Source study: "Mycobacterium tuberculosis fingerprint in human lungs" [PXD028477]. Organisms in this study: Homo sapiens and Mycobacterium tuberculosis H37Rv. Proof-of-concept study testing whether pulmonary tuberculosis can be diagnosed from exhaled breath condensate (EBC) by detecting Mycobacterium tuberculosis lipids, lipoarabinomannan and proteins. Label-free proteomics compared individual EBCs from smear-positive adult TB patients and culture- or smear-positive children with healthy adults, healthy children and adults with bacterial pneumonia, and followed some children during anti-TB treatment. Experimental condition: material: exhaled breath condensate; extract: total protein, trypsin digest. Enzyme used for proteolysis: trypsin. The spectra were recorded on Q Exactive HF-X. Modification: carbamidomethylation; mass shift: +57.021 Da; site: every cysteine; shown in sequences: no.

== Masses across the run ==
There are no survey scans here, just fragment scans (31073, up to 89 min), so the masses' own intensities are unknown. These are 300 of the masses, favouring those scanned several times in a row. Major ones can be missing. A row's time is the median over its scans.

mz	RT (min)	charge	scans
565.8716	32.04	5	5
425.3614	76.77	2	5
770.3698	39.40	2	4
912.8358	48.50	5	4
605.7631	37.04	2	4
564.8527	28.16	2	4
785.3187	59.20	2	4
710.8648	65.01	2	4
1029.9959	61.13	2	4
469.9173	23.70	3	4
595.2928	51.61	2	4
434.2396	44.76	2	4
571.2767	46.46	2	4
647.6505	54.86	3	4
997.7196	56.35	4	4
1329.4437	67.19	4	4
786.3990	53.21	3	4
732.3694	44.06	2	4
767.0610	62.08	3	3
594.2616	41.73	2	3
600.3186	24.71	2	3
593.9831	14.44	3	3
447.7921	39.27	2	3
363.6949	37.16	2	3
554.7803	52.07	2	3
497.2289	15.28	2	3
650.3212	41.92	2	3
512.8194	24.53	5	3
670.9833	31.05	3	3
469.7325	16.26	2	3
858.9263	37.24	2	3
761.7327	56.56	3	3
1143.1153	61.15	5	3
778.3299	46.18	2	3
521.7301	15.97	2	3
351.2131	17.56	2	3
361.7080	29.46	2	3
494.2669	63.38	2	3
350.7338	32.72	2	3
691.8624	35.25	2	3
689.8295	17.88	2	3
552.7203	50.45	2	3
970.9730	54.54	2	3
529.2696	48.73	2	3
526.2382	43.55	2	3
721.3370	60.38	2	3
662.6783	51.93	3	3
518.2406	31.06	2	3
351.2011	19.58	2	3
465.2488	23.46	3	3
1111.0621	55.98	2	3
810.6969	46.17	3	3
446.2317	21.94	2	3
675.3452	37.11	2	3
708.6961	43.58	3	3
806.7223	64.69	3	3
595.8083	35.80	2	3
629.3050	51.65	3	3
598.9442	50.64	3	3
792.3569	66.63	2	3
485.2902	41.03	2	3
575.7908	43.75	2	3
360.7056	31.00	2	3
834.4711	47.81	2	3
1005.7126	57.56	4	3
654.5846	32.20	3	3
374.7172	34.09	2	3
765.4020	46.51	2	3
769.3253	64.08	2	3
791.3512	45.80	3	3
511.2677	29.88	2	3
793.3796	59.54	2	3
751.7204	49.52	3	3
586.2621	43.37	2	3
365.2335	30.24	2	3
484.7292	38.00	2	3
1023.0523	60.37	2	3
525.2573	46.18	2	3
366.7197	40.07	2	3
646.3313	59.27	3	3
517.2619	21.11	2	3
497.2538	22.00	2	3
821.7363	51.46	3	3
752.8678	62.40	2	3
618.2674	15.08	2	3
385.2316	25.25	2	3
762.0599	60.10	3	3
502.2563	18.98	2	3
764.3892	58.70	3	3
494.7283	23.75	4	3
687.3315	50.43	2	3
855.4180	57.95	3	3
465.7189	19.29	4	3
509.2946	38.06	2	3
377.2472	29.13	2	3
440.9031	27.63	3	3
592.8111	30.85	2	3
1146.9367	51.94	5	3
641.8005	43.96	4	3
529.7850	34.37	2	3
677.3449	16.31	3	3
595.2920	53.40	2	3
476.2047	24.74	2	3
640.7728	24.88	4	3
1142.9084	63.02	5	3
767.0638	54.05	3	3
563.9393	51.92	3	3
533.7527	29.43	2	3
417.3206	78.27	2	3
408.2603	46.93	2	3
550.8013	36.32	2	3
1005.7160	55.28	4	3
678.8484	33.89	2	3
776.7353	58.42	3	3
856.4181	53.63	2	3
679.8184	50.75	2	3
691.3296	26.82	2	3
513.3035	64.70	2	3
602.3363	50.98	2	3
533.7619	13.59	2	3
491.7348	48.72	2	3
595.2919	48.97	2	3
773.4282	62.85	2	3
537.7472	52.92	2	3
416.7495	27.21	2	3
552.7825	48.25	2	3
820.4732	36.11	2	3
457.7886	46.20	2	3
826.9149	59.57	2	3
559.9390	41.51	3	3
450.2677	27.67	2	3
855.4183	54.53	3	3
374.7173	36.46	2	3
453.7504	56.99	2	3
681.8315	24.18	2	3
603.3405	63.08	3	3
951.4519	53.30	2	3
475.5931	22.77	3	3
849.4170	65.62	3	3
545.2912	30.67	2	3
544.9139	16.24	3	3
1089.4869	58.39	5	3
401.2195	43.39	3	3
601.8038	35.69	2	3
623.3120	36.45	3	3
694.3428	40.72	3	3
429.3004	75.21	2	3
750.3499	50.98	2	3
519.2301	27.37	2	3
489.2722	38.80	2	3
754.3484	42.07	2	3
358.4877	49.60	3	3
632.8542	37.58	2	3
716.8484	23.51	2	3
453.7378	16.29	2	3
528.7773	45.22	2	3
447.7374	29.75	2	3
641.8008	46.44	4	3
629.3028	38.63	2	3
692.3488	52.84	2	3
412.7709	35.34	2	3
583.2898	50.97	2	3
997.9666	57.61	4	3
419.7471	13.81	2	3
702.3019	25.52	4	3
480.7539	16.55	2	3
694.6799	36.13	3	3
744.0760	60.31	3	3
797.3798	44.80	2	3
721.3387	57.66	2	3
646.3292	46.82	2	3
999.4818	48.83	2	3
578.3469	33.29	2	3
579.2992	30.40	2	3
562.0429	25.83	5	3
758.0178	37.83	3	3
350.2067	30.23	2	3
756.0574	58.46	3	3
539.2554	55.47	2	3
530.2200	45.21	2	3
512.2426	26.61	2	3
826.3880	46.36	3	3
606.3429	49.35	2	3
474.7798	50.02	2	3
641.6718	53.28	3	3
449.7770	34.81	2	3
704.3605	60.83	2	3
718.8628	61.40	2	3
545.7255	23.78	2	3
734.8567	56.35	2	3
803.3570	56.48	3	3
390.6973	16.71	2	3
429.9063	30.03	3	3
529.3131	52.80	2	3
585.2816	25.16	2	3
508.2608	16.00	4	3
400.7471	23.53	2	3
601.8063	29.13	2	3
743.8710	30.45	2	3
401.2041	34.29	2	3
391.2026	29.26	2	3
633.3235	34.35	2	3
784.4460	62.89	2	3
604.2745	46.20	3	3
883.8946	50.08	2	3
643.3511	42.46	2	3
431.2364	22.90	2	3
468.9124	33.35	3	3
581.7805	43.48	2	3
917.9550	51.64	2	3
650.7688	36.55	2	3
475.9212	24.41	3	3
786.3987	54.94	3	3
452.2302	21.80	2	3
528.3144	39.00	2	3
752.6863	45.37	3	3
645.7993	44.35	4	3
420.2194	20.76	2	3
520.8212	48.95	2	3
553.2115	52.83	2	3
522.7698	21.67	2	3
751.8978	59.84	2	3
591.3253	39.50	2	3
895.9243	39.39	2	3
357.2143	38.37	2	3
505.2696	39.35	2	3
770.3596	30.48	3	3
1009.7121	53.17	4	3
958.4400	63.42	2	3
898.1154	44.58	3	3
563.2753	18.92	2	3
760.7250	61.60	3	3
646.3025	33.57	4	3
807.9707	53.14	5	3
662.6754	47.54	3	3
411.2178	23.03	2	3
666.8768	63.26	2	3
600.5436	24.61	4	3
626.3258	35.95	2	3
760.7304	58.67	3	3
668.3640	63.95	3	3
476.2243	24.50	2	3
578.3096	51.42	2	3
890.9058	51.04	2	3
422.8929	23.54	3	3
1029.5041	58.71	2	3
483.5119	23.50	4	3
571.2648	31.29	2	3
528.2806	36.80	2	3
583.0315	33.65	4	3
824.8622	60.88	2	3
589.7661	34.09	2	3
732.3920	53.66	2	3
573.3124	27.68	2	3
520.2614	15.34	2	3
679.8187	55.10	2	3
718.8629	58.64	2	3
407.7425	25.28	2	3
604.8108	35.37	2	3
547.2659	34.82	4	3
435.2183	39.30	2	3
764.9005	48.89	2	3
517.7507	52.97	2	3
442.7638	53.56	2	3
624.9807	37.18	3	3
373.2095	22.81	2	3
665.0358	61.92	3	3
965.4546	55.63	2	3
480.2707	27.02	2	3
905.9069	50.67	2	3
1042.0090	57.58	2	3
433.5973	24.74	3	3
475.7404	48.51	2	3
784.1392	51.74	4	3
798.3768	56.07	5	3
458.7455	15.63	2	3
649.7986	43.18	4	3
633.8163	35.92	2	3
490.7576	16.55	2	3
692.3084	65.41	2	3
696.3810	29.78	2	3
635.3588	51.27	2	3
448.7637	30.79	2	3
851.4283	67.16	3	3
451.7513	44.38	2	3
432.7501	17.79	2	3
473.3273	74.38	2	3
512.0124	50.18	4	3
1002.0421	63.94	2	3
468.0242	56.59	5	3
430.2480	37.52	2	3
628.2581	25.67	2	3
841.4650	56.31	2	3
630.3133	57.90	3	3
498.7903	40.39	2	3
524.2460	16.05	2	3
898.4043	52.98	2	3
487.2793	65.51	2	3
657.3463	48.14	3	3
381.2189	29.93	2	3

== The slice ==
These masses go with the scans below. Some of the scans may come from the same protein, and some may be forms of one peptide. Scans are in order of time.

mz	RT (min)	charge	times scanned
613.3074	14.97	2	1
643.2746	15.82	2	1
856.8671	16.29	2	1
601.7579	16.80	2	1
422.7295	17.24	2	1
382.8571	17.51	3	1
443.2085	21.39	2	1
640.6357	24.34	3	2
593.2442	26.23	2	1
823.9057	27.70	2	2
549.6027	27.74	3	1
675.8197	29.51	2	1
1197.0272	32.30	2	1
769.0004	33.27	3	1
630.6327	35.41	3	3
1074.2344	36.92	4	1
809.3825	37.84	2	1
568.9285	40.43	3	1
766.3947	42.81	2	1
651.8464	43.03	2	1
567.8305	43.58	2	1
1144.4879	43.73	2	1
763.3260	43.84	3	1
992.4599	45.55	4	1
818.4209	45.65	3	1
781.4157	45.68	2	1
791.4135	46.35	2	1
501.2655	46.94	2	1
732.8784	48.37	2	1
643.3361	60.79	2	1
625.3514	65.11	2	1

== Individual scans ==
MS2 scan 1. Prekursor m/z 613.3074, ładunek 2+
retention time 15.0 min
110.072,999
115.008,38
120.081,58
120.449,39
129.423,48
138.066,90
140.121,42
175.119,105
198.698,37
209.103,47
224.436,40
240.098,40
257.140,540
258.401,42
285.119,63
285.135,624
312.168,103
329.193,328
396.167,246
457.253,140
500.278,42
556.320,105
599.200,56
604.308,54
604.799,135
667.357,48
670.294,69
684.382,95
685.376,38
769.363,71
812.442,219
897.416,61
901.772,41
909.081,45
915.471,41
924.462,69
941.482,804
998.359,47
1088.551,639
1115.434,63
Peak labels: y(1) (175.119) | y(3) (329.193) | y(4) (457.253) | y(5) (556.320) | y(6) (684.382) | y(7) (812.442) | y(8) (941.482) | y(9) (1088.551) | b(2) (285.135) | b(5) (670.294) | b(6) (769.363) | b(7) (897.416) | y(3)-NH3 (312.168) | y(6)-NH3 (667.357) | y(8)-NH3 (924.462) | b(3)-H2O (396.167) | a(2) (257.140) | parent-H2O++ (604.308) | parent-NH3++ (604.799) | imm(H) (110.072) | imm(F) (120.081)
Suggested sequence: HFEQQVQPGR - 99%
Source protein: ESX-1 secretion-associated protein EspI (espI, P9WJC5, Mycobacterium tuberculosis)

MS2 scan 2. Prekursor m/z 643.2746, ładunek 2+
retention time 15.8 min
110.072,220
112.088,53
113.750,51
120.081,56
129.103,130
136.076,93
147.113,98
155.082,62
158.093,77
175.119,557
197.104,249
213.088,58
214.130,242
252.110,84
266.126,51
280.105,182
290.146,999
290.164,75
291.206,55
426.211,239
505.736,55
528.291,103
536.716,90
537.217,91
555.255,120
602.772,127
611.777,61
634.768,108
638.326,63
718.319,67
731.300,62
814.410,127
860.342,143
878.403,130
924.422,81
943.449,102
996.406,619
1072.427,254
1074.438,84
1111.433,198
Peak labels: y(1) (175.119) | y(2) (290.146) | y(5) (731.300) | y(6) (860.342) | y(8) (1072.427) | y(8)++ (536.716) | b(2) (214.130) | b(4) (426.211) | b(5) (555.255) | b(6) (718.319) | b(8) (996.406) | b(9) (1111.433) | y(1)-NH3 (158.093) | b(2)-NH3 (197.104) | parent-NH3++ (634.768) | int PD (213.088) | imm(R-NH3) (112.088) | imm(Y) (136.076) | y(8)++ isotope (537.217)
Suggested sequence: GRPDEYYDDR - 99%
Source protein: FHA domain-containing protein FhaA (fhaA, P71590, Mycobacterium tuberculosis)

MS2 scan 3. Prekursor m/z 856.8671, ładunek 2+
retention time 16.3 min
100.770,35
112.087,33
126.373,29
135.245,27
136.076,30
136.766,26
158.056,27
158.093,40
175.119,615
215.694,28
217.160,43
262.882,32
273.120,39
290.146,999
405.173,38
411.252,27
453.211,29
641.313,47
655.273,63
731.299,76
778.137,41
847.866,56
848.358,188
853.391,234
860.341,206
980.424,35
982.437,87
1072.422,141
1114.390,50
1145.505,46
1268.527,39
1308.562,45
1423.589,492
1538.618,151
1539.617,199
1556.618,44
Compared with scan 2, the neutral mass is about 427.19 Da heavier. Shared peaks include that scan's y(1), y(2), y(5), y(6) and y(8). Shifted by that mass: scan 2's b(2) to 641.313 (b(7) here), b(4) to 853.391 (b(9) here), b(5) to 982.437 (b(10) here), b(6) to 1145.505 (b(11) here), b(8) to 1423.589 (b(13) here).
Peak labels: y(1) (175.119) | y(2) (290.146) | y(3) (405.173) | y(5) (731.299) | y(6) (860.341) | y(8) (1072.422) | b(7) (641.313) | b(9) (853.391) | b(10) (982.437) | b(11) (1145.505) | b(12) (1308.562) | b(13) (1423.589) | b(14) (1538.618) | y(1)-NH3 (158.093) | y(2)-NH3 (273.120) | y(10)-NH3 (1268.527) | parent-H2O++ (847.866) | parent-NH3++ (848.358) | imm(R-NH3) (112.087) | imm(Y) (136.076) | b(14) isotope (1539.617)
Suggested sequence: GGQGQGRPDEYYDDR - 99%
Source protein: FHA domain-containing protein FhaA (fhaA, P71590, Mycobacterium tuberculosis)

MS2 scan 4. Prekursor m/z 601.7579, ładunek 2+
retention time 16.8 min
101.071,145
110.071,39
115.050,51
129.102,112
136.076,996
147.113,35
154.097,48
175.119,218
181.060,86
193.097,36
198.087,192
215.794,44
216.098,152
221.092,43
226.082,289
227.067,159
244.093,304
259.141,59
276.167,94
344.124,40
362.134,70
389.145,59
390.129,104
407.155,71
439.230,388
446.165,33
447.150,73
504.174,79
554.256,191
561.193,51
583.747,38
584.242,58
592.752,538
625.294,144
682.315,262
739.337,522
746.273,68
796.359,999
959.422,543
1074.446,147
Peak labels: y(1) (175.119) | y(2) (276.167) | y(3) (439.230) | y(4) (554.256) | y(5) (625.294) | y(6) (682.315) | y(7) (739.337) | y(8) (796.359) | y(9) (959.422) | y(10) (1074.446) | b(2) (244.093) | b(3) (407.155) | y(2)-NH3 (259.141) | b(2)-H2O (226.082) | b(2)-NH3 (227.067) | b(3)-H2O (389.145) | b(3)-NH3 (390.129) | b(4)-H2O (446.165) | b(4)-NH3 (447.150) | b(5)-NH3 (504.174) | b(6)-NH3 (561.193) | b(8)-H2O (746.273) | a(1) (101.071) | a(2) (216.098) | parent-H2O++ (592.752) | int GG (115.050) | int YG-CO (193.097) | int YG (221.092) | imm(Y) (136.076)
Suggested sequence: QDYGGGADYTR - 99%
Source protein: FHA domain-containing protein FhaA (fhaA, P71590, Mycobacterium tuberculosis)

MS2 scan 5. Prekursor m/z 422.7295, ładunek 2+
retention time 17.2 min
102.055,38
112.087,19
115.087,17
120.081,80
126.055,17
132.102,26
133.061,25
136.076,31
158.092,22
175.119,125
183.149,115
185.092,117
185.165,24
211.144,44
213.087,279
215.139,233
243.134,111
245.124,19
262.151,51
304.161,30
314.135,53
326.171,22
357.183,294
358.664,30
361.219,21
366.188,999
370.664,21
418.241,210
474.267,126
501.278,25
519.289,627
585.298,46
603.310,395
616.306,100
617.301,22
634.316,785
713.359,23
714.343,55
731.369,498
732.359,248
Peak labels: y(1) (175.119) | y(2) (262.151) | y(3) (361.219) | y(4) (418.241) | y(5) (519.289) | y(6) (634.316) | y(7) (731.369) | y(7)++ (366.188) | b(2) (211.144) | b(3) (326.171) | y(1)-NH3 (158.092) | y(2)-NH3 (245.124) | y(5)-H2O (501.278) | y(6)-H2O (616.306) | y(7)-H2O (713.359) | y(7)-NH3 (714.343) | y(7)-H2O++ (357.183) | a(2) (183.149) | int PD-CO (185.092) | int PD (213.087) | int PDT (314.135) | imm(R-NH3) (112.087)
Suggested sequence: LPDTGVSR - 99%
Source protein: FHA domain-containing protein FhaA (fhaA, P71590, Mycobacterium tuberculosis)

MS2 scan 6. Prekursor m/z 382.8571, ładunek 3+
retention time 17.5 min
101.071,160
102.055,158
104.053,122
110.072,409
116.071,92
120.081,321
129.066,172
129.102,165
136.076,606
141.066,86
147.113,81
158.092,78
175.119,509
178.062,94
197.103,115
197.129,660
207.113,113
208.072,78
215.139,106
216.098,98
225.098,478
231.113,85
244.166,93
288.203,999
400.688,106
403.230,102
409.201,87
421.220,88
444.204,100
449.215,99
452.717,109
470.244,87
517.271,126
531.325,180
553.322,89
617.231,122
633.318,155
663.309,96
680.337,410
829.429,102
Peak labels: y(1) (175.119) | y(2) (288.203) | y(3) (403.230) | y(4) (517.271) | y(5) (680.337) | y(6)++ (409.201) | y(7)++ (452.717) | y(1)-NH3 (158.092) | y(5)-NH3 (663.309) | y(6)-NH3++ (400.688) | y(7)-NH3++ (444.204) | b(4)-H2O (449.215) | a(1) (102.055) | a(2) (215.139) | int SH-CO (197.103) | int SH (225.098) | imm(H) (110.072) | imm(Y) (136.076)
Suggested sequence: ELSHYNDIR - 99%
Source protein: ESX-1 secretion-associated protein EspI (espI, P9WJC5, Mycobacterium tuberculosis)

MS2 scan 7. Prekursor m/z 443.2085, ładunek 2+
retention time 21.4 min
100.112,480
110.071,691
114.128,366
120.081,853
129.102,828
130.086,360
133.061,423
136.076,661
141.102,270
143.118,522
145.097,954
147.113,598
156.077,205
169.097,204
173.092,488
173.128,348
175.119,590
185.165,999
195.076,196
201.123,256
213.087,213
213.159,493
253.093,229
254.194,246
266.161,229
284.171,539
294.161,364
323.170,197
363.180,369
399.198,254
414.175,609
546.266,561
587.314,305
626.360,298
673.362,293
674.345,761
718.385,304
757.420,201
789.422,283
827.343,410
Peak labels: y(1) (147.113) | y(2) (284.171) | y(3) (399.198) | y(4) (546.266) | y(5)++ (323.170) | y(1)-H2O (129.102) | y(1)-NH3 (130.086) | y(2)-H2O (266.161) | a(2) (213.087) | imm(H) (110.071) | imm(F) (120.081)
Suggested sequence: [-17.0265]-QEVFDHK - 99%
Source protein: Possible acyltransferase (Rv3816c, O07807, Mycobacterium tuberculosis)

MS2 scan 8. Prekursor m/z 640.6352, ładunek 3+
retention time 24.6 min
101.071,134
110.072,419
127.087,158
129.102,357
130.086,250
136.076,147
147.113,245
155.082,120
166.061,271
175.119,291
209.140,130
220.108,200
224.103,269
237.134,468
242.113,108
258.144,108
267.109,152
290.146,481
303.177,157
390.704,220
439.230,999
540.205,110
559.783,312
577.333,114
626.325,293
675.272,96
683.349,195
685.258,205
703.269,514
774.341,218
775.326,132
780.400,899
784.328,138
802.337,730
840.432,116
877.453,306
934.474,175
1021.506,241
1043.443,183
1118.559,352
Peak labels: y(1) (175.119) | y(2) (303.177) | y(5) (626.325) | y(6) (683.349) | y(7) (780.400) | y(7)++ (390.704) | y(8) (877.453) | y(8)++ (439.230) | y(9) (934.474) | y(10) (1021.506) | y(11) (1118.559) | y(11)++ (559.783) | b(2) (267.109) | b(5) (540.205) | b(6) (703.269) | b(7) (802.337) | b(10) (1043.443) | b(6)-H2O (685.258) | b(7)-H2O (784.328) | a(6) (675.272) | a(7) (774.341) | int GP-CO (127.087) | int GP (155.082) | int PSG-H2O (224.103) | int PSG (242.113) | imm(Q) (101.071) | imm(H) (110.072) | imm(Y) (136.076)
Suggested sequence: HEEGSYVPSGPPGPPEQR - 99%
Source protein: FHA domain-containing protein FhaA (fhaA, P71590, Mycobacterium tuberculosis)

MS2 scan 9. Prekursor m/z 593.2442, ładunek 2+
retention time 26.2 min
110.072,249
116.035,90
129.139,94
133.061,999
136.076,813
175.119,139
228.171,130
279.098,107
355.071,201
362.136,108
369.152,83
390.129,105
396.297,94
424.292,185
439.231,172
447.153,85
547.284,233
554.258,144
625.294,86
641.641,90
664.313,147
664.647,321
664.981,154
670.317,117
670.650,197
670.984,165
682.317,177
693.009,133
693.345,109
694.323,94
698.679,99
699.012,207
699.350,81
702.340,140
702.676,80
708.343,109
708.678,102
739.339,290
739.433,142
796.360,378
Against scan 4, this peptide measures about 17.03 Da lighter. Shared peaks include scan 4's y(1), y(3), y(4), y(5), y(6), y(7) and y(8). Shifted by that mass: that scan's b(3) to 390.129.
Peak labels: y(1) (175.119) | y(3) (439.231) | y(4) (554.258) | y(5) (625.294) | y(6) (682.317) | y(7) (739.339) | y(8) (796.360) | b(3) (390.129) | b(4) (447.153) | y(6)-H2O (664.313) | a(3) (362.136) | imm(Y) (136.076)
Suggested sequence: [-17.0265]-QDYGGGADYTR - 99%
Source protein: FHA domain-containing protein FhaA (fhaA, P71590, Mycobacterium tuberculosis)

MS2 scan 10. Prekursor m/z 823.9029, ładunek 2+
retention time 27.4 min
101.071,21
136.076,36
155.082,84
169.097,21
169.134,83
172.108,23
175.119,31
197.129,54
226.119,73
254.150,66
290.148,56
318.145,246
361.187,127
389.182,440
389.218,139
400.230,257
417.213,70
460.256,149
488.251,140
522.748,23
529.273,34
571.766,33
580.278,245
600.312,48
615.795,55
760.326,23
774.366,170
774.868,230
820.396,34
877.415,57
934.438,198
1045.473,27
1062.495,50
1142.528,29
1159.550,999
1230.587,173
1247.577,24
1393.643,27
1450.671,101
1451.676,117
Peak labels: y(1) (175.119) | y(4) (400.230) | y(5) (529.273) | y(6) (600.312) | y(8) (820.396) | y(9) (877.415) | y(10) (934.438) | y(11) (1062.495) | y(12) (1159.550) | y(12)++ (580.278) | y(13) (1230.587) | y(13)++ (615.795) | y(14) (1393.643) | y(15) (1450.671) | y(16)++ (774.366) | b(2) (197.129) | b(3) (254.150) | b(4) (417.213) | b(5) (488.251) | b(13) (1247.577) | y(11)-NH3 (1045.473) | y(11)-H2O++ (522.748) | y(12)-NH3 (1142.528) | y(12)-NH3++ (571.766) | a(2) (169.134) | a(4) (389.218) | a(5) (460.256) | int PG (155.082) | int AP (169.097) | int PQ (226.119) | int PGY (318.145) | int PGYA (389.182) | imm(Q) (101.071) | imm(Y) (136.076) | y(16)++ isotope (774.868) | y(15) isotope (1451.676)
Suggested sequence: VPGYAPQGGGYAEPAGR - 99%
Source protein: FHA domain-containing protein FhaA (fhaA, P71590, Mycobacterium tuberculosis)

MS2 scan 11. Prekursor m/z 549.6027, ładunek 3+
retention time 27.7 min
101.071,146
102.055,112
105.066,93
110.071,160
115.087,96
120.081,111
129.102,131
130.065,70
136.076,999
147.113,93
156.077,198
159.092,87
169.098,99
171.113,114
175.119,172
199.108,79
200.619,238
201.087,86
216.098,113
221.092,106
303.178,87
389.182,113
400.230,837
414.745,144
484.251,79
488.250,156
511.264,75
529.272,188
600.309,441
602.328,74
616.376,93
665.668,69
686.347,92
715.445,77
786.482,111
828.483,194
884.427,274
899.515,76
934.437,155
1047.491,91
The same neutral mass as scan 10, at another charge and at about the same time. Shared peaks include that scan's b(5), y(1), y(4), y(5), y(6) and y(10).
Peak labels: y(1) (175.119) | y(3) (303.178) | y(4) (400.230) | y(4)++ (200.619) | y(5) (529.272) | y(6) (600.309) | y(10) (934.437) | b(5) (488.250) | b(10) (884.427) | b(11) (1047.491) | y(5)-H2O (511.264) | int AP (169.098) | int AE (201.087) | int GY (221.092) | int PGYA (389.182) | imm(Q) (101.071) | imm(E) (102.055) | imm(Y) (136.076)
Suggested sequence: VPGYAPQGGGYAEPAGR - 99%
Source protein: FHA domain-containing protein FhaA (fhaA, P71590, Mycobacterium tuberculosis)

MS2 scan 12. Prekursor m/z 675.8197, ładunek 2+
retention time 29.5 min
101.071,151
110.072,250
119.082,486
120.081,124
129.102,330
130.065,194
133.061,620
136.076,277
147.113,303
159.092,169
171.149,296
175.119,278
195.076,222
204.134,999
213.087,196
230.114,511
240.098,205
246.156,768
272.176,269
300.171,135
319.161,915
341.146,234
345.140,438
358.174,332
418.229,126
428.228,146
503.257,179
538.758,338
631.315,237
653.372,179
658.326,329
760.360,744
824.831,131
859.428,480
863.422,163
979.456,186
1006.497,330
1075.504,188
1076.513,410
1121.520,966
Peak labels: y(1) (175.119) | y(2) (246.156) | y(5) (503.257) | y(6) (631.315) | y(7) (760.360) | y(8) (859.428) | y(9) (1006.497) | y(10) (1121.520) | b(2) (230.114) | b(3) (345.140) | b(2)-NH3 (213.087) | imm(Q) (101.071) | imm(F) (120.081)
Suggested sequence: TQDFVEQAADAR - 99%
Source protein: Aromatic amino acid aminotransferase (pat, P9WML5, Mycobacterium tuberculosis)

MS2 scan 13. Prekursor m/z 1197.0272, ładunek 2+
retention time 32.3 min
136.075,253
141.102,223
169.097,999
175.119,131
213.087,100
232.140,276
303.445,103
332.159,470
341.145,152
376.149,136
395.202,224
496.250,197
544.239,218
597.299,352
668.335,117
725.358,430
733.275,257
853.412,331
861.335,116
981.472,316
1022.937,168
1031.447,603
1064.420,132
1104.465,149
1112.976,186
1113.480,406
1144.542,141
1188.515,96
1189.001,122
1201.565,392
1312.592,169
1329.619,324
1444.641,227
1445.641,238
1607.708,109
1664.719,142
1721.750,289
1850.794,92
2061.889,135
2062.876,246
Peak labels: y(1) (175.119) | y(2) (232.140) | y(3) (395.202) | y(4) (496.250) | y(5) (597.299) | y(6) (668.335) | y(7) (725.358) | y(8) (853.412) | y(9) (981.472) | y(10) (1144.542) | y(11) (1201.565) | y(12) (1329.619) | y(13) (1444.641) | y(14) (1607.708) | y(15) (1664.719) | y(16) (1721.750) | y(19) (2061.889) | y(19)++ (1031.447) | y(20)++ (1112.976) | b(2) (169.097) | b(3) (332.159) | b(5) (544.239) | b(10) (1064.420) | y(12)-NH3 (1312.592) | y(19)-NH3++ (1022.937) | y(20)-NH3++ (1104.465) | a(2) (141.102) | parent-NH3++ (1188.515) | int PD (213.087) | int PDQ (341.145) | int YPD (376.149) | imm(Y) (136.075) | y(20)++ isotope (1113.480) | y(13) isotope (1445.641) | y(19) isotope (2062.876)
Suggested sequence: PAYPDQGGYDQGYQQGATTYGR - 99%
Source protein: FHA domain-containing protein FhaA (fhaA, P71590, Mycobacterium tuberculosis)

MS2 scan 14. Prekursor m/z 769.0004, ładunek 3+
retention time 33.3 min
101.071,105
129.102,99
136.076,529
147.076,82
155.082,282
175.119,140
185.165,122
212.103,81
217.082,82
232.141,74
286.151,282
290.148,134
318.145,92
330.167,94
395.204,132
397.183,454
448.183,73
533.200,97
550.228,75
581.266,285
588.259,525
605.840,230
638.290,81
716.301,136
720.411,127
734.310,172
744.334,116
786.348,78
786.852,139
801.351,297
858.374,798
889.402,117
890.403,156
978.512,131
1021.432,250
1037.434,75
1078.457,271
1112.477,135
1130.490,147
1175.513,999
Peak labels: y(1) (175.119) | y(2) (232.141) | y(3) (395.204) | y(5) (581.266) | y(6) (744.334) | y(7) (801.351) | y(8) (858.374) | y(9) (1021.432) | y(10) (1078.457) | y(11) (1175.513) | y(11)++ (588.259) | y(16)++ (786.348) | b(6) (550.228) | b(8) (734.310) | b(13) (1130.490) | b(6)-NH3 (533.200) | b(8)-H2O (716.301) | b(13)-H2O (1112.477) | a(1) (101.071) | int GP (155.082) | int PGG (212.103) | int YGP (318.145) | int PGGGQ (397.183) | imm(Y) (136.076) | y(16)++ isotope (786.852)
Suggested sequence: QSGGYGPSPGGGQPGYGGYGEYGR - 99%
Source protein: FHA domain-containing protein FhaA (fhaA, P71590, Mycobacterium tuberculosis)

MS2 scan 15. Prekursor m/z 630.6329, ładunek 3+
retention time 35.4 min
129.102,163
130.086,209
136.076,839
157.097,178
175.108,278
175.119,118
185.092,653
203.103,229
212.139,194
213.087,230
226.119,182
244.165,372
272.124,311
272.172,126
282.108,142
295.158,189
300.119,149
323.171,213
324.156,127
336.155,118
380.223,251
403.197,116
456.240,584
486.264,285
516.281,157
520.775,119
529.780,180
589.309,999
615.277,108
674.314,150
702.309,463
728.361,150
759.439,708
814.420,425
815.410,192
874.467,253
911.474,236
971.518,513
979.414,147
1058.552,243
Peak labels: y(1) (175.119) | y(2) (272.172) | y(5) (589.309) | y(5)++ (295.158) | y(7) (814.420) | y(8) (911.474) | y(8)++ (456.240) | b(7) (702.309) | b(10) (979.414) | a(7) (674.314) | int PPQ (323.171) | int PPE (324.156) | imm(Y) (136.076)
Suggested sequence: GGYPPETGGYPPQPGYPR - 90%
Source protein: FHA domain-containing protein FhaA (fhaA, P71590, Mycobacterium tuberculosis)

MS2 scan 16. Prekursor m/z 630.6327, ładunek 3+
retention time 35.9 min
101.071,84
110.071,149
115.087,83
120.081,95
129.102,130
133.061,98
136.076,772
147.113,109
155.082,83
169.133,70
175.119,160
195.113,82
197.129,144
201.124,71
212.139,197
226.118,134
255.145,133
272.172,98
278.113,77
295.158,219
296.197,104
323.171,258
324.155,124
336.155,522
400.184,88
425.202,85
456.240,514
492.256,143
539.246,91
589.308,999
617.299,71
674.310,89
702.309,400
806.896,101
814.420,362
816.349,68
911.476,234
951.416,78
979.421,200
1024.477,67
The same precursor as scan 15. Shared peaks include that scan's b(10), y(1), y(2), y(5), y(5)++, y(7), y(8) and y(8)++.
Peak labels: y(1) (175.119) | y(2) (272.172) | y(4) (492.256) | y(5) (589.308) | y(5)++ (295.158) | y(7) (814.420) | y(8) (911.476) | y(8)++ (456.240) | y(15)++ (806.896) | b(3) (278.113) | b(7) (702.309) | b(9) (816.349) | b(10) (979.421) | y(2)-NH3 (255.145) | a(7) (674.310) | a(10) (951.416) | int PG (155.082) | int PP (195.113) | int PQ (226.118) | int PPQ (323.171) | int PPE (324.155) | int PPET (425.202) | int PPETGG (539.246) | imm(Q) (101.071) | imm(Y) (136.076)
Suggested sequence: GGYPPETGGYPPQPGYPR - 99%
Source protein: FHA domain-containing protein FhaA (fhaA, P71590, Mycobacterium tuberculosis)

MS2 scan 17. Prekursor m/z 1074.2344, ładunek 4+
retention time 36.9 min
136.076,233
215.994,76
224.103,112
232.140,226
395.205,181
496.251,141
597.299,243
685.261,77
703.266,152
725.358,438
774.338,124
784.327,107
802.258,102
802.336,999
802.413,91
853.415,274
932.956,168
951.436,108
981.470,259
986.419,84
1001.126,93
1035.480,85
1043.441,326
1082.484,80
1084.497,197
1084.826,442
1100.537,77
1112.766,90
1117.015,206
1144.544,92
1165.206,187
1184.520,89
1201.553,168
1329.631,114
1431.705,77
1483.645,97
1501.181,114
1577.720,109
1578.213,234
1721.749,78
Against scan 13, this peptide measures about 1900.87 Da heavier. The peaks in common include that scan's y(5), y(7), y(8), y(9), y(10), y(11), y(12) and y(16).
Peak labels: y(2) (232.140) | y(3) (395.205) | y(4) (496.251) | y(5) (597.299) | y(7) (725.358) | y(8) (853.415) | y(9) (981.470) | y(10) (1144.544) | y(11) (1201.553) | y(12) (1329.631) | y(16) (1721.749) | y(29)++ (1577.720) | y(30)+++ (1084.497) | b(6) (703.266) | b(7) (802.336) | b(9) (986.419) | b(10) (1043.441) | b(18)++ (951.436) | b(20)++ (1035.480) | b(21)++ (1117.015) | y(11)-NH3 (1184.520) | b(6)-H2O (685.261) | b(7)-H2O (784.327) | a(7) (774.338) | imm(Y) (136.076) | y(30)+++ isotope (1084.826) | y(29)++ isotope (1578.213)
Suggested sequence: HEEGSYVPSGPPGPPEQRPAYPDQGGYDQGYQQGATTYGR - 90%
Source protein: FHA domain-containing protein FhaA (fhaA, P71590, Mycobacterium tuberculosis)

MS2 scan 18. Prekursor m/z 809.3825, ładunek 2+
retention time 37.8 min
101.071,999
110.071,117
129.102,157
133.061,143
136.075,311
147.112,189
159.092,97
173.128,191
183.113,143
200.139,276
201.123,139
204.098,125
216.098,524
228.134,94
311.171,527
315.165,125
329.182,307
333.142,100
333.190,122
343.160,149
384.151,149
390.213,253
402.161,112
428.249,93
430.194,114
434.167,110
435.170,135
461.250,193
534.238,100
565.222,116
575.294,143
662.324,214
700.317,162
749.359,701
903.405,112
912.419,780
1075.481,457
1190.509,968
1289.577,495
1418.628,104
Peak labels: y(1) (147.112) | y(2) (333.190) | y(3) (390.213) | y(4) (461.250) | y(5) (575.294) | y(6) (662.324) | y(7) (749.359) | y(8) (912.419) | y(9) (1075.481) | y(10) (1190.509) | y(11) (1289.577) | b(2) (201.123) | b(3) (329.182) | b(4) (428.249) | y(1)-H2O (129.102) | y(12)-H2O++ (700.317) | b(2)-H2O (183.113) | b(3)-H2O (311.171) | a(2) (173.128) | int QV-CO (200.139) | int SQ (216.098) | int QV (228.134) | int SQV (315.165) | int QVD (343.160) | int SQVD (430.194) | imm(Q) (101.071) | imm(Y) (136.075) | imm(W) (159.092)
Suggested sequence: ISQVDYYSSNAGWK - 99%
Source protein: Cyclopropane mycolic acid synthase 2 (cmaA2, P9WPB5, Mycobacterium tuberculosis)

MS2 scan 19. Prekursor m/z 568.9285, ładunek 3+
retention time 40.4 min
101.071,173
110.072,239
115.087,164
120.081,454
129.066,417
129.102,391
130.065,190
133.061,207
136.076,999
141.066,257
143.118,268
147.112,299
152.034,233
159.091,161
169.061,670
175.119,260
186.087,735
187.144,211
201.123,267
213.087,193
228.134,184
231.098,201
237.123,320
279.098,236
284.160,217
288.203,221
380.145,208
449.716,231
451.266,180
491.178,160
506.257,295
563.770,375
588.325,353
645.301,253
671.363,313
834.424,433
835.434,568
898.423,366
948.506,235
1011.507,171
Peak labels: y(1) (175.119) | y(2) (288.203) | y(3) (451.266) | y(4) (588.325) | y(6) (898.423) | y(6)++ (449.716) | y(7) (1011.507) | y(7)++ (506.257) | y(8)++ (563.770) | y(9)++ (645.301) | b(2) (186.087) | y(5)-CH4SO (671.363) | y(6)-CH4SO (834.424) | b(2)-NH3 (169.061) | int ET-H2O (213.087) | int ET (231.098) | int YD (279.098) | int TYD (380.145) | imm(Q) (101.071) | imm(H) (110.072) | imm(Y) (136.076)
Suggested sequence: GQETYDIYM[+15.9949]HYLR - 99%
Source protein: Cyclopropane mycolic acid synthase 2 (cmaA2, P9WPB5, Mycobacterium tuberculosis)

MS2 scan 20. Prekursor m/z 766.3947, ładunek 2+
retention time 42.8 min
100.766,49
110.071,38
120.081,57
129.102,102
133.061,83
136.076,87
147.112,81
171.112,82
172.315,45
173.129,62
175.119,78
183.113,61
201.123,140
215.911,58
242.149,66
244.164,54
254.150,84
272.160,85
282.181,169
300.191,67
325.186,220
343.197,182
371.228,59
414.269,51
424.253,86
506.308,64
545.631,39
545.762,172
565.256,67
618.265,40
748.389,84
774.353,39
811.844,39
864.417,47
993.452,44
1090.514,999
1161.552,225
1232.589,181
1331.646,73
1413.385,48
Peak labels: y(1) (175.119) | y(4) (506.308) | y(7) (864.417) | y(9) (1090.514) | y(9)++ (545.762) | y(10) (1161.552) | y(11) (1232.589) | y(12) (1331.646) | b(2) (201.123) | b(3) (300.191) | b(4) (371.228) | b(2)-H2O (183.113) | b(3)-H2O (282.181) | b(5)-H2O (424.253) | a(2) (173.129) | int VA (171.112) | int VAA (242.149) | int TVA-H2O (254.150) | int TVA (272.160) | int TVAA (343.197) | imm(F) (120.081)
Suggested sequence: VTVAAPEENDAFLR - 99%
Source protein: Aromatic amino acid aminotransferase (pat, P9WML5, Mycobacterium tuberculosis)

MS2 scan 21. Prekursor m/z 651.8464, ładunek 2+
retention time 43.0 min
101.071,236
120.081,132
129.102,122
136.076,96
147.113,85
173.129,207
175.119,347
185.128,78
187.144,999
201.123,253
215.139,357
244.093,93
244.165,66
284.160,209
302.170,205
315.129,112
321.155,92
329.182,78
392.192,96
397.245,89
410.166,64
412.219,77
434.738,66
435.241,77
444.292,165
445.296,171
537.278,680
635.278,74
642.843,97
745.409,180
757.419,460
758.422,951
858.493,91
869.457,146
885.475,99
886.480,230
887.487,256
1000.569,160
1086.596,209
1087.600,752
Peak labels: y(1) (147.113) | y(7) (745.409) | y(8) (858.493) | y(11) (1087.600) | y(1)-H2O (129.102) | y(3)-H2O (329.182) | a(1) (101.071) | parent-H2O++ (642.843)
Suggested sequence: QSGATIADVLAEK - 90%
Source protein: ESX-1 secretion-associated protein EspI (espI, P9WJC5, Mycobacterium tuberculosis)
Another precursor seems to contribute: TISLQPTDGLVR (2+), giving y(1) (175.119) | b(2) (215.139) | b(3) (302.170) | y(4) (444.292) | y(7) (757.419) | y(8) (885.475)

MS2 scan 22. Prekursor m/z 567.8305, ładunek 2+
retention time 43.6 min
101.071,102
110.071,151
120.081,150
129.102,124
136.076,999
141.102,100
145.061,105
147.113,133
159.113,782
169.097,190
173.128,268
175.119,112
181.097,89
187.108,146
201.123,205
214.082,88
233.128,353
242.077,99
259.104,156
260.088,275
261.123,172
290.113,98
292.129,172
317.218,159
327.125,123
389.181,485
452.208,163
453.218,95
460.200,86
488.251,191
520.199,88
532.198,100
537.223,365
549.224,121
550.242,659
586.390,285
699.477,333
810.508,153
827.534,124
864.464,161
Peak labels: y(1) (147.113) | y(3) (317.218) | y(6) (586.390) | y(7) (699.477) | y(8) (827.534) | b(2) (145.061) | y(1)-H2O (129.102) | y(8)-NH3 (810.508) | b(3)-H2O (290.113) | imm(Q) (101.071) | imm(Y) (136.076)
Suggested sequence: GSYQIAVVGLK - 99%
Source protein: ESX-1 secretion-associated protein EspI (espI, P9WJC5, Mycobacterium tuberculosis)

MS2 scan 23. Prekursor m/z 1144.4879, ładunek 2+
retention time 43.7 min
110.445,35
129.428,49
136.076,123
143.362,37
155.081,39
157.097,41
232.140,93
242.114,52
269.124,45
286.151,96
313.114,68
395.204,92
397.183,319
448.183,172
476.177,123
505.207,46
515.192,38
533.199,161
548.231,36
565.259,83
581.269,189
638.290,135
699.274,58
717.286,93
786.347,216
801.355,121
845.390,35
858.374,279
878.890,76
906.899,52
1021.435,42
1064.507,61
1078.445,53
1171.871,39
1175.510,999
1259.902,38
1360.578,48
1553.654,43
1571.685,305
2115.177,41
Relative to scan 14, this peptide measures about 17.02 Da lighter. The peaks in common include that scan's y(2), y(3), y(5), y(7), y(8), y(9), y(11) and y(16)++. Shifted by that mass: scan 14's b(6) to 533.199, b(8) to 717.286.
Peak labels: y(2) (232.140) | y(3) (395.204) | y(5) (581.269) | y(7) (801.355) | y(8) (858.374) | y(9) (1021.435) | y(11) (1175.510) | y(13) (1360.578) | y(16) (1571.685) | y(16)++ (786.347) | y(19)++ (906.899) | b(4) (313.114) | b(5) (476.177) | b(6) (533.199) | b(8) (717.286) | b(6)-H2O (515.192) | b(8)-H2O (699.274) | a(5) (448.183) | a(6) (505.207) | int GP (155.081) | int GPS (242.114) | int PGGG (269.124) | int PGGGQ (397.183) | imm(Y) (136.076)
Suggested sequence: [-17.0265]-QSGGYGPSPGGGQPGYGGYGEYGR - 99%
Source protein: FHA domain-containing protein FhaA (fhaA, P71590, Mycobacterium tuberculosis)

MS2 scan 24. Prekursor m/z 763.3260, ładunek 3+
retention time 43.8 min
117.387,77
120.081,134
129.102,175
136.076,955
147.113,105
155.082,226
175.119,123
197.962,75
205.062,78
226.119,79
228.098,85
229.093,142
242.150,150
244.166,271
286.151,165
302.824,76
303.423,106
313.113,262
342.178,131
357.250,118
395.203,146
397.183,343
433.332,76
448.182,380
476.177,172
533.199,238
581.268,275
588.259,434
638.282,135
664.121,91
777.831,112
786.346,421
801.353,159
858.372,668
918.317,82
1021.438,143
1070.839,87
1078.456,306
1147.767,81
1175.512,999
The same neutral mass as scan 23, at another charge and at about the same time. The peaks in common include scan 23's b(6), y(3), y(5), y(7), y(8), y(9), y(11) and y(16)++.
Peak labels: y(1) (175.119) | y(3) (395.203) | y(5) (581.268) | y(7) (801.353) | y(8) (858.372) | y(9) (1021.438) | y(10) (1078.456) | y(11) (1175.512) | y(11)++ (588.259) | y(16)++ (786.346) | b(4) (313.113) | b(5) (476.177) | b(6) (533.199) | y(16)-NH3++ (777.831) | a(3) (228.098) | a(5) (448.182) | int GP (155.082) | int QP (226.119) | int PGGGQ (397.183) | imm(Y) (136.076)
Suggested sequence: [-17.0265]-QSGGYGPSPGGGQPGYGGYGEYGR - 99%
Source protein: FHA domain-containing protein FhaA (fhaA, P71590, Mycobacterium tuberculosis)

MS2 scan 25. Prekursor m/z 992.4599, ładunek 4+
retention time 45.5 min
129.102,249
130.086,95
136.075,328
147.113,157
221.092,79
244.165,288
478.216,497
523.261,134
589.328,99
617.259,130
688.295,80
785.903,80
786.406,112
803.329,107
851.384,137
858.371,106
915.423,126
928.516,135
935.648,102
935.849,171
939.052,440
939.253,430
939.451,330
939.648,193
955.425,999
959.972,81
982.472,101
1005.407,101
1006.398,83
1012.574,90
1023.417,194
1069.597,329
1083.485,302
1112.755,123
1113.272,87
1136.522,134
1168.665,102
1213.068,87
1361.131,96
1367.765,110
Peak labels: y(4) (523.261) | y(7) (858.371) | y(8) (955.425) | y(8)++ (478.216) | y(10) (1083.485) | b(2) (221.092) | b(8) (803.329) | b(10) (1023.417) | b(23)++ (1213.068) | b(27)++ (1361.131) | b(10)-H2O (1005.407) | b(10)-NH3 (1006.398) | imm(Y) (136.075)
Suggested sequence: GYPDQGQGGYPPPYEQRPPVSPGPAAGYGAPGYDQGYR - 60% / something unlisted - 40%
Source protein: FHA domain-containing protein FhaA (fhaA, P71590, Mycobacterium tuberculosis), if the peptide is right

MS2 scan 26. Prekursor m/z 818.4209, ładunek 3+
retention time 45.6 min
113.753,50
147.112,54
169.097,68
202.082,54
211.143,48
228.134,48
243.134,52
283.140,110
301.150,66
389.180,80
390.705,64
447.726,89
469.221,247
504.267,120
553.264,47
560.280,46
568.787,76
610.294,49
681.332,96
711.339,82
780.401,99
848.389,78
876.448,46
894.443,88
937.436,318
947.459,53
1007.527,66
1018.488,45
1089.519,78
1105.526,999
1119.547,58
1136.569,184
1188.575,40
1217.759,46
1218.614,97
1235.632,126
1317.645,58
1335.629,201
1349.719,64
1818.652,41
Peak labels: y(6) (711.339) | y(8) (937.436) | y(8)++ (469.221) | y(10) (1105.526) | y(10)++ (553.264) | y(11) (1218.614) | b(6) (610.294) | b(7) (681.332) | b(8) (780.401) | b(8)++ (390.705) | b(9) (894.443) | b(9)++ (447.726) | b(10) (1007.527) | b(10)++ (504.267) | b(11) (1136.569) | b(11)++ (568.787) | b(12) (1235.632) | b(11)-NH3 (1119.547) | b(11)-NH3++ (560.280) | int PA (169.097) | int LP (211.143) | int NL (228.134) | int LE (243.134) | int SVN-H2O (283.140) | int SVN (301.150)
Suggested sequence: AHTSVNAVNLEVLPAPEYSSAQR - 90%
Source protein: ESX-1 secretion-associated protein EspI (espI, P9WJC5, Mycobacterium tuberculosis)

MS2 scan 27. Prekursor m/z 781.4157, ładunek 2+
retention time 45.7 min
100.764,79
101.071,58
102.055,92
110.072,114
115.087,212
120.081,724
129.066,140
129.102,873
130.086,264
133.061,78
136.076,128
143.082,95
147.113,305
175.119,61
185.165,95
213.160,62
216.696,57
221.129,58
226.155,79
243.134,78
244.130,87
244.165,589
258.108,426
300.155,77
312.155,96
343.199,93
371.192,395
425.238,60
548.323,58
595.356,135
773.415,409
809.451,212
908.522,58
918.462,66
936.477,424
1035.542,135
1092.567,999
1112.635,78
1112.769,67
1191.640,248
Peak labels: y(1) (175.119) | y(7) (773.415) | y(8) (936.477) | y(9) (1035.542) | y(10) (1092.567) | y(11) (1191.640) | b(2) (129.066) | b(3) (258.108) | b(4) (371.192) | y(8)-H2O (918.462) | a(2) (101.071) | a(4) (343.199) | int LV-CO (185.165) | int LV (213.160) | int EL (243.134) | int GEL (300.155) | imm(E) (102.055) | imm(Y) (136.076)
Suggested sequence: AGELVGVYPEATISR - 99%
Source protein: Possible acyltransferase (Rv3816c, O07807, Mycobacterium tuberculosis)

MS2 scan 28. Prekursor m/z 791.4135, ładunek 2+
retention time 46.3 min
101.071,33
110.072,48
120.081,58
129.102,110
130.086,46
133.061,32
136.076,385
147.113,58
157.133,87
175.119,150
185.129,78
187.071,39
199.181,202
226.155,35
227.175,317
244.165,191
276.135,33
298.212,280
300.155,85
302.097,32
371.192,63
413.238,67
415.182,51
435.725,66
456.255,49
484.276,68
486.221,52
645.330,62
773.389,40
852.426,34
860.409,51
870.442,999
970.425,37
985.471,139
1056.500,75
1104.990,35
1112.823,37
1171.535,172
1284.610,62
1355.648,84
Peak labels: y(1) (175.119) | y(6) (645.330) | y(8) (773.389) | y(9) (870.442) | y(9)++ (435.725) | y(10) (985.471) | y(11) (1056.500) | y(12) (1171.535) | y(13) (1284.610) | y(14) (1355.648) | b(2) (227.175) | b(3) (298.212) | y(4)-H2O (456.255) | y(9)-H2O (852.426) | a(2) (199.181) | int LA-CO (157.133) | int LA (185.129) | int DA (187.071) | int ALD (300.155) | int DAD (302.097) | int ALDA (371.192) | int LALD (413.238) | int LDAD (415.182)
Suggested sequence: ILALDADPGAGNLADR - 99%
Source protein: ESX-1 secretion-associated protein EspI (espI, P9WJC5, Mycobacterium tuberculosis)

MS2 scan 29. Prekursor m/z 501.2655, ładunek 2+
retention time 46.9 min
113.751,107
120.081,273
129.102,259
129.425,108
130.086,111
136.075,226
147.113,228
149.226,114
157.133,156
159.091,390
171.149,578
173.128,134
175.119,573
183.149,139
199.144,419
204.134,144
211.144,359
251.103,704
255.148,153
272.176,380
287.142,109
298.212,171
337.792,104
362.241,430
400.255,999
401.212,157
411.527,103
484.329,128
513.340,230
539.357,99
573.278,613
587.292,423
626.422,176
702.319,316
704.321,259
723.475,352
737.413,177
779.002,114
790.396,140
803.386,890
Peak labels: y(1) (175.119) | y(4) (573.278) | y(4)++ (287.142) | y(5) (704.321) | y(6) (803.386) | b(2) (199.144) | b(3) (298.212) | a(2) (171.149) | imm(W) (159.091)
Suggested sequence: VVVMPWDR - 95%
Source protein: ESX-1 secretion-associated protein EspI (espI, P9WJC5, Mycobacterium tuberculosis)

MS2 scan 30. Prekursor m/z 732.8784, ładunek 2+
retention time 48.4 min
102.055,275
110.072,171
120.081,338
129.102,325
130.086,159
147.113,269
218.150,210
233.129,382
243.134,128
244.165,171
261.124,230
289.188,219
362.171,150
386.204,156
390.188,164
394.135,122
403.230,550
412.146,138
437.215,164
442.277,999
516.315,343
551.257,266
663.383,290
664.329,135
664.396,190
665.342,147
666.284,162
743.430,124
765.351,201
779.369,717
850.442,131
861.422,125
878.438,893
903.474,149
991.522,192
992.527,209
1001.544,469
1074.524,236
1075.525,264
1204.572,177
Peak labels: y(1) (147.113) | y(2) (244.165) | y(7) (743.430) | y(1)-H2O (129.102) | y(1)-NH3 (130.086) | b(11)-NH3 (1204.572) | imm(E) (102.055) | imm(F) (120.081)
Suggested sequence: FANM[+15.9949]ELLESVAPK - 75% / something unlisted - 25%
Source protein: UPF0353 protein Rv1481 (Rv1481, P9WFJ7, Mycobacterium tuberculosis), if the peptide is right

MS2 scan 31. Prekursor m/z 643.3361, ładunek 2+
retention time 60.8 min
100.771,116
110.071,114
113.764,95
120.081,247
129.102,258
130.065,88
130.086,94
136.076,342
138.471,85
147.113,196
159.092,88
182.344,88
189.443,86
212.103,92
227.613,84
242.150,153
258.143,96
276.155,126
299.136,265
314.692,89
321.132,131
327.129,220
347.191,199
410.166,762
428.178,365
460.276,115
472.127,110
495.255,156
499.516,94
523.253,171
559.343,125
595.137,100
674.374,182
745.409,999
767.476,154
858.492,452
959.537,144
Compared with scan 21, this peptide measures about 17.02 Da lighter. Recurring here: scan 21's y(1), y(7) and y(8).
Peak labels: y(1) (147.113) | y(2) (276.155) | y(3) (347.191) | y(4) (460.276) | y(5) (559.343) | y(6) (674.374) | y(7) (745.409) | y(8) (858.492) | y(9) (959.537) | b(4) (327.129) | b(5) (428.178) | y(1)-H2O (129.102) | y(1)-NH3 (130.086) | y(2)-H2O (258.143) | b(5)-H2O (410.166) | b(6)-H2O (523.253) | a(4) (299.136)
Suggested sequence: [-17.0265]-QSGATIADVLAEK - 99%
Source protein: ESX-1 secretion-associated protein EspI (espI, P9WJC5, Mycobacterium tuberculosis)

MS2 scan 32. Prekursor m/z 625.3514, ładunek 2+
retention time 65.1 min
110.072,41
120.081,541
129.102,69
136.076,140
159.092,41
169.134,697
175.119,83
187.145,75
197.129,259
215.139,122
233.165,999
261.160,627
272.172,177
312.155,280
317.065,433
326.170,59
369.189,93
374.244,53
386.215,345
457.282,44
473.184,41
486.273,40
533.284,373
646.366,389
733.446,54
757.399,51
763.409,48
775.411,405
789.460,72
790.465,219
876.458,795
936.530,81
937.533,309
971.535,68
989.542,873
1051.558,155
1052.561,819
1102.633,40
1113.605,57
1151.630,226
Peak labels: y(1) (175.119) | y(4) (386.215) | y(5) (533.284) | y(6) (646.366) | y(7) (775.411) | y(8) (876.458) | y(9) (989.542) | y(10) (1102.633) | b(2) (261.160) | b(3) (374.244) | y(4)-NH3 (369.189) | y(7)-H2O (757.399) | y(9)-H2O (971.535) | y(9)-H2O++ (486.273) | b(4)-H2O (457.282) | a(2) (233.165) | int LT-CO (187.145) | int LT-H2O (197.129) | int LT (215.139) | imm(F) (120.081)
Suggested sequence: FILTEIFPGGR - 99%
Source protein: Cyclopropane mycolic acid synthase 2 (cmaA2, P9WPB5, Mycobacterium tuberculosis)

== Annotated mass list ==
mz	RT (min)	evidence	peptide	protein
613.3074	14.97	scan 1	HFEQQVQPGR	espI
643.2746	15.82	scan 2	GRPDEYYDDR	fhaA
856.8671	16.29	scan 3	GGQGQGRPDEYYDDR	fhaA
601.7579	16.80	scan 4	QDYGGGADYTR	fhaA
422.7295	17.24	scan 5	LPDTGVSR	fhaA
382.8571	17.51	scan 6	ELSHYNDIR	espI
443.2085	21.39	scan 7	[-17.0265]-QEVFDHK	Possible acyltransferase (O07807)
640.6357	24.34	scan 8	HEEGSYVPSGPPGPPEQR	fhaA
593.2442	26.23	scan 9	[-17.0265]-QDYGGGADYTR	fhaA
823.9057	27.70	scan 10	VPGYAPQGGGYAEPAGR	fhaA
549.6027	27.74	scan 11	VPGYAPQGGGYAEPAGR	fhaA
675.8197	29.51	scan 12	TQDFVEQAADAR	pat
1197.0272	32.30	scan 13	PAYPDQGGYDQGYQQGATTYGR	fhaA
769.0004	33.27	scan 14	QSGGYGPSPGGGQPGYGGYGEYGR	fhaA
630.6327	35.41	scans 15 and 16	GGYPPETGGYPPQPGYPR	fhaA
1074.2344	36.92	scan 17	HEEGSYVPSGPPGPPEQRPAYPDQGGYDQGYQQGATTYGR	fhaA
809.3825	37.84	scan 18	ISQVDYYSSNAGWK	cmaA2
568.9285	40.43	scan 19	GQETYDIYM[+15.9949]HYLR	cmaA2
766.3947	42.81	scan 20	VTVAAPEENDAFLR	pat
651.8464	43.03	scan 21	QSGATIADVLAEK	espI
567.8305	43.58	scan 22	GSYQIAVVGLK	espI
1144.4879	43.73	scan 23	[-17.0265]-QSGGYGPSPGGGQPGYGGYGEYGR	fhaA
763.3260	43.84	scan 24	[-17.0265]-QSGGYGPSPGGGQPGYGGYGEYGR	fhaA
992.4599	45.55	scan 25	GYPDQGQGGYPPPYEQRPPVSPGPAAGYGAPGYDQGYR (uncertain)	fhaA, if the peptide is right
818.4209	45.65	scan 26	AHTSVNAVNLEVLPAPEYSSAQR	espI
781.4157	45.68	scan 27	AGELVGVYPEATISR	Possible acyltransferase (O07807)
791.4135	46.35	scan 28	ILALDADPGAGNLADR	espI
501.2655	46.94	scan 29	VVVMPWDR	espI
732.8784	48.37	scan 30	FANM[+15.9949]ELLESVAPK (uncertain)	Rv1481, if the peptide is right
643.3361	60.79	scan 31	[-17.0265]-QSGATIADVLAEK	espI
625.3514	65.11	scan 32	FILTEIFPGGR	cmaA2

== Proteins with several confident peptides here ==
- Scans 1, 6, 21, 22, 26, 28, 29 and 31: 7 peptides of ESX-1 secretion-associated protein EspI (espI, P9WJC5, Mycobacterium tuberculosis). These scans cover residues 415-425, 449-464, 468-512 and 611-628 of its 666 residues.
- Scans 2, 3, 4, 5, 8, 9, 10, 11, 13, 14, 15, 16, 17, 23 and 24: 10 peptides of FHA domain-containing protein FhaA (fhaA, P71590, Mycobacterium tuberculosis). These scans cover residues 164-178, 200-217, 300-323, 328-378, 385-401 and 467-474 of its 527 residues. Scan 25 may belong here too.
- Scans 7 and 27: 2 peptides of Possible acyltransferase (Rv3816c, O07807, Mycobacterium tuberculosis). These scans cover residues 71-77 and 109-123 of its 259 residues.
- Scans 12 and 20: 2 peptides of Aromatic amino acid aminotransferase (pat, P9WML5, Mycobacterium tuberculosis). These scans cover residues 307-318 and 331-344 of its 353 residues.
- Scans 18, 19 and 32: 3 peptides of Cyclopropane mycolic acid synthase 2 (cmaA2, P9WPB5, Mycobacterium tuberculosis). These scans cover residues 209-219, 223-236 and 270-282 of its 302 residues.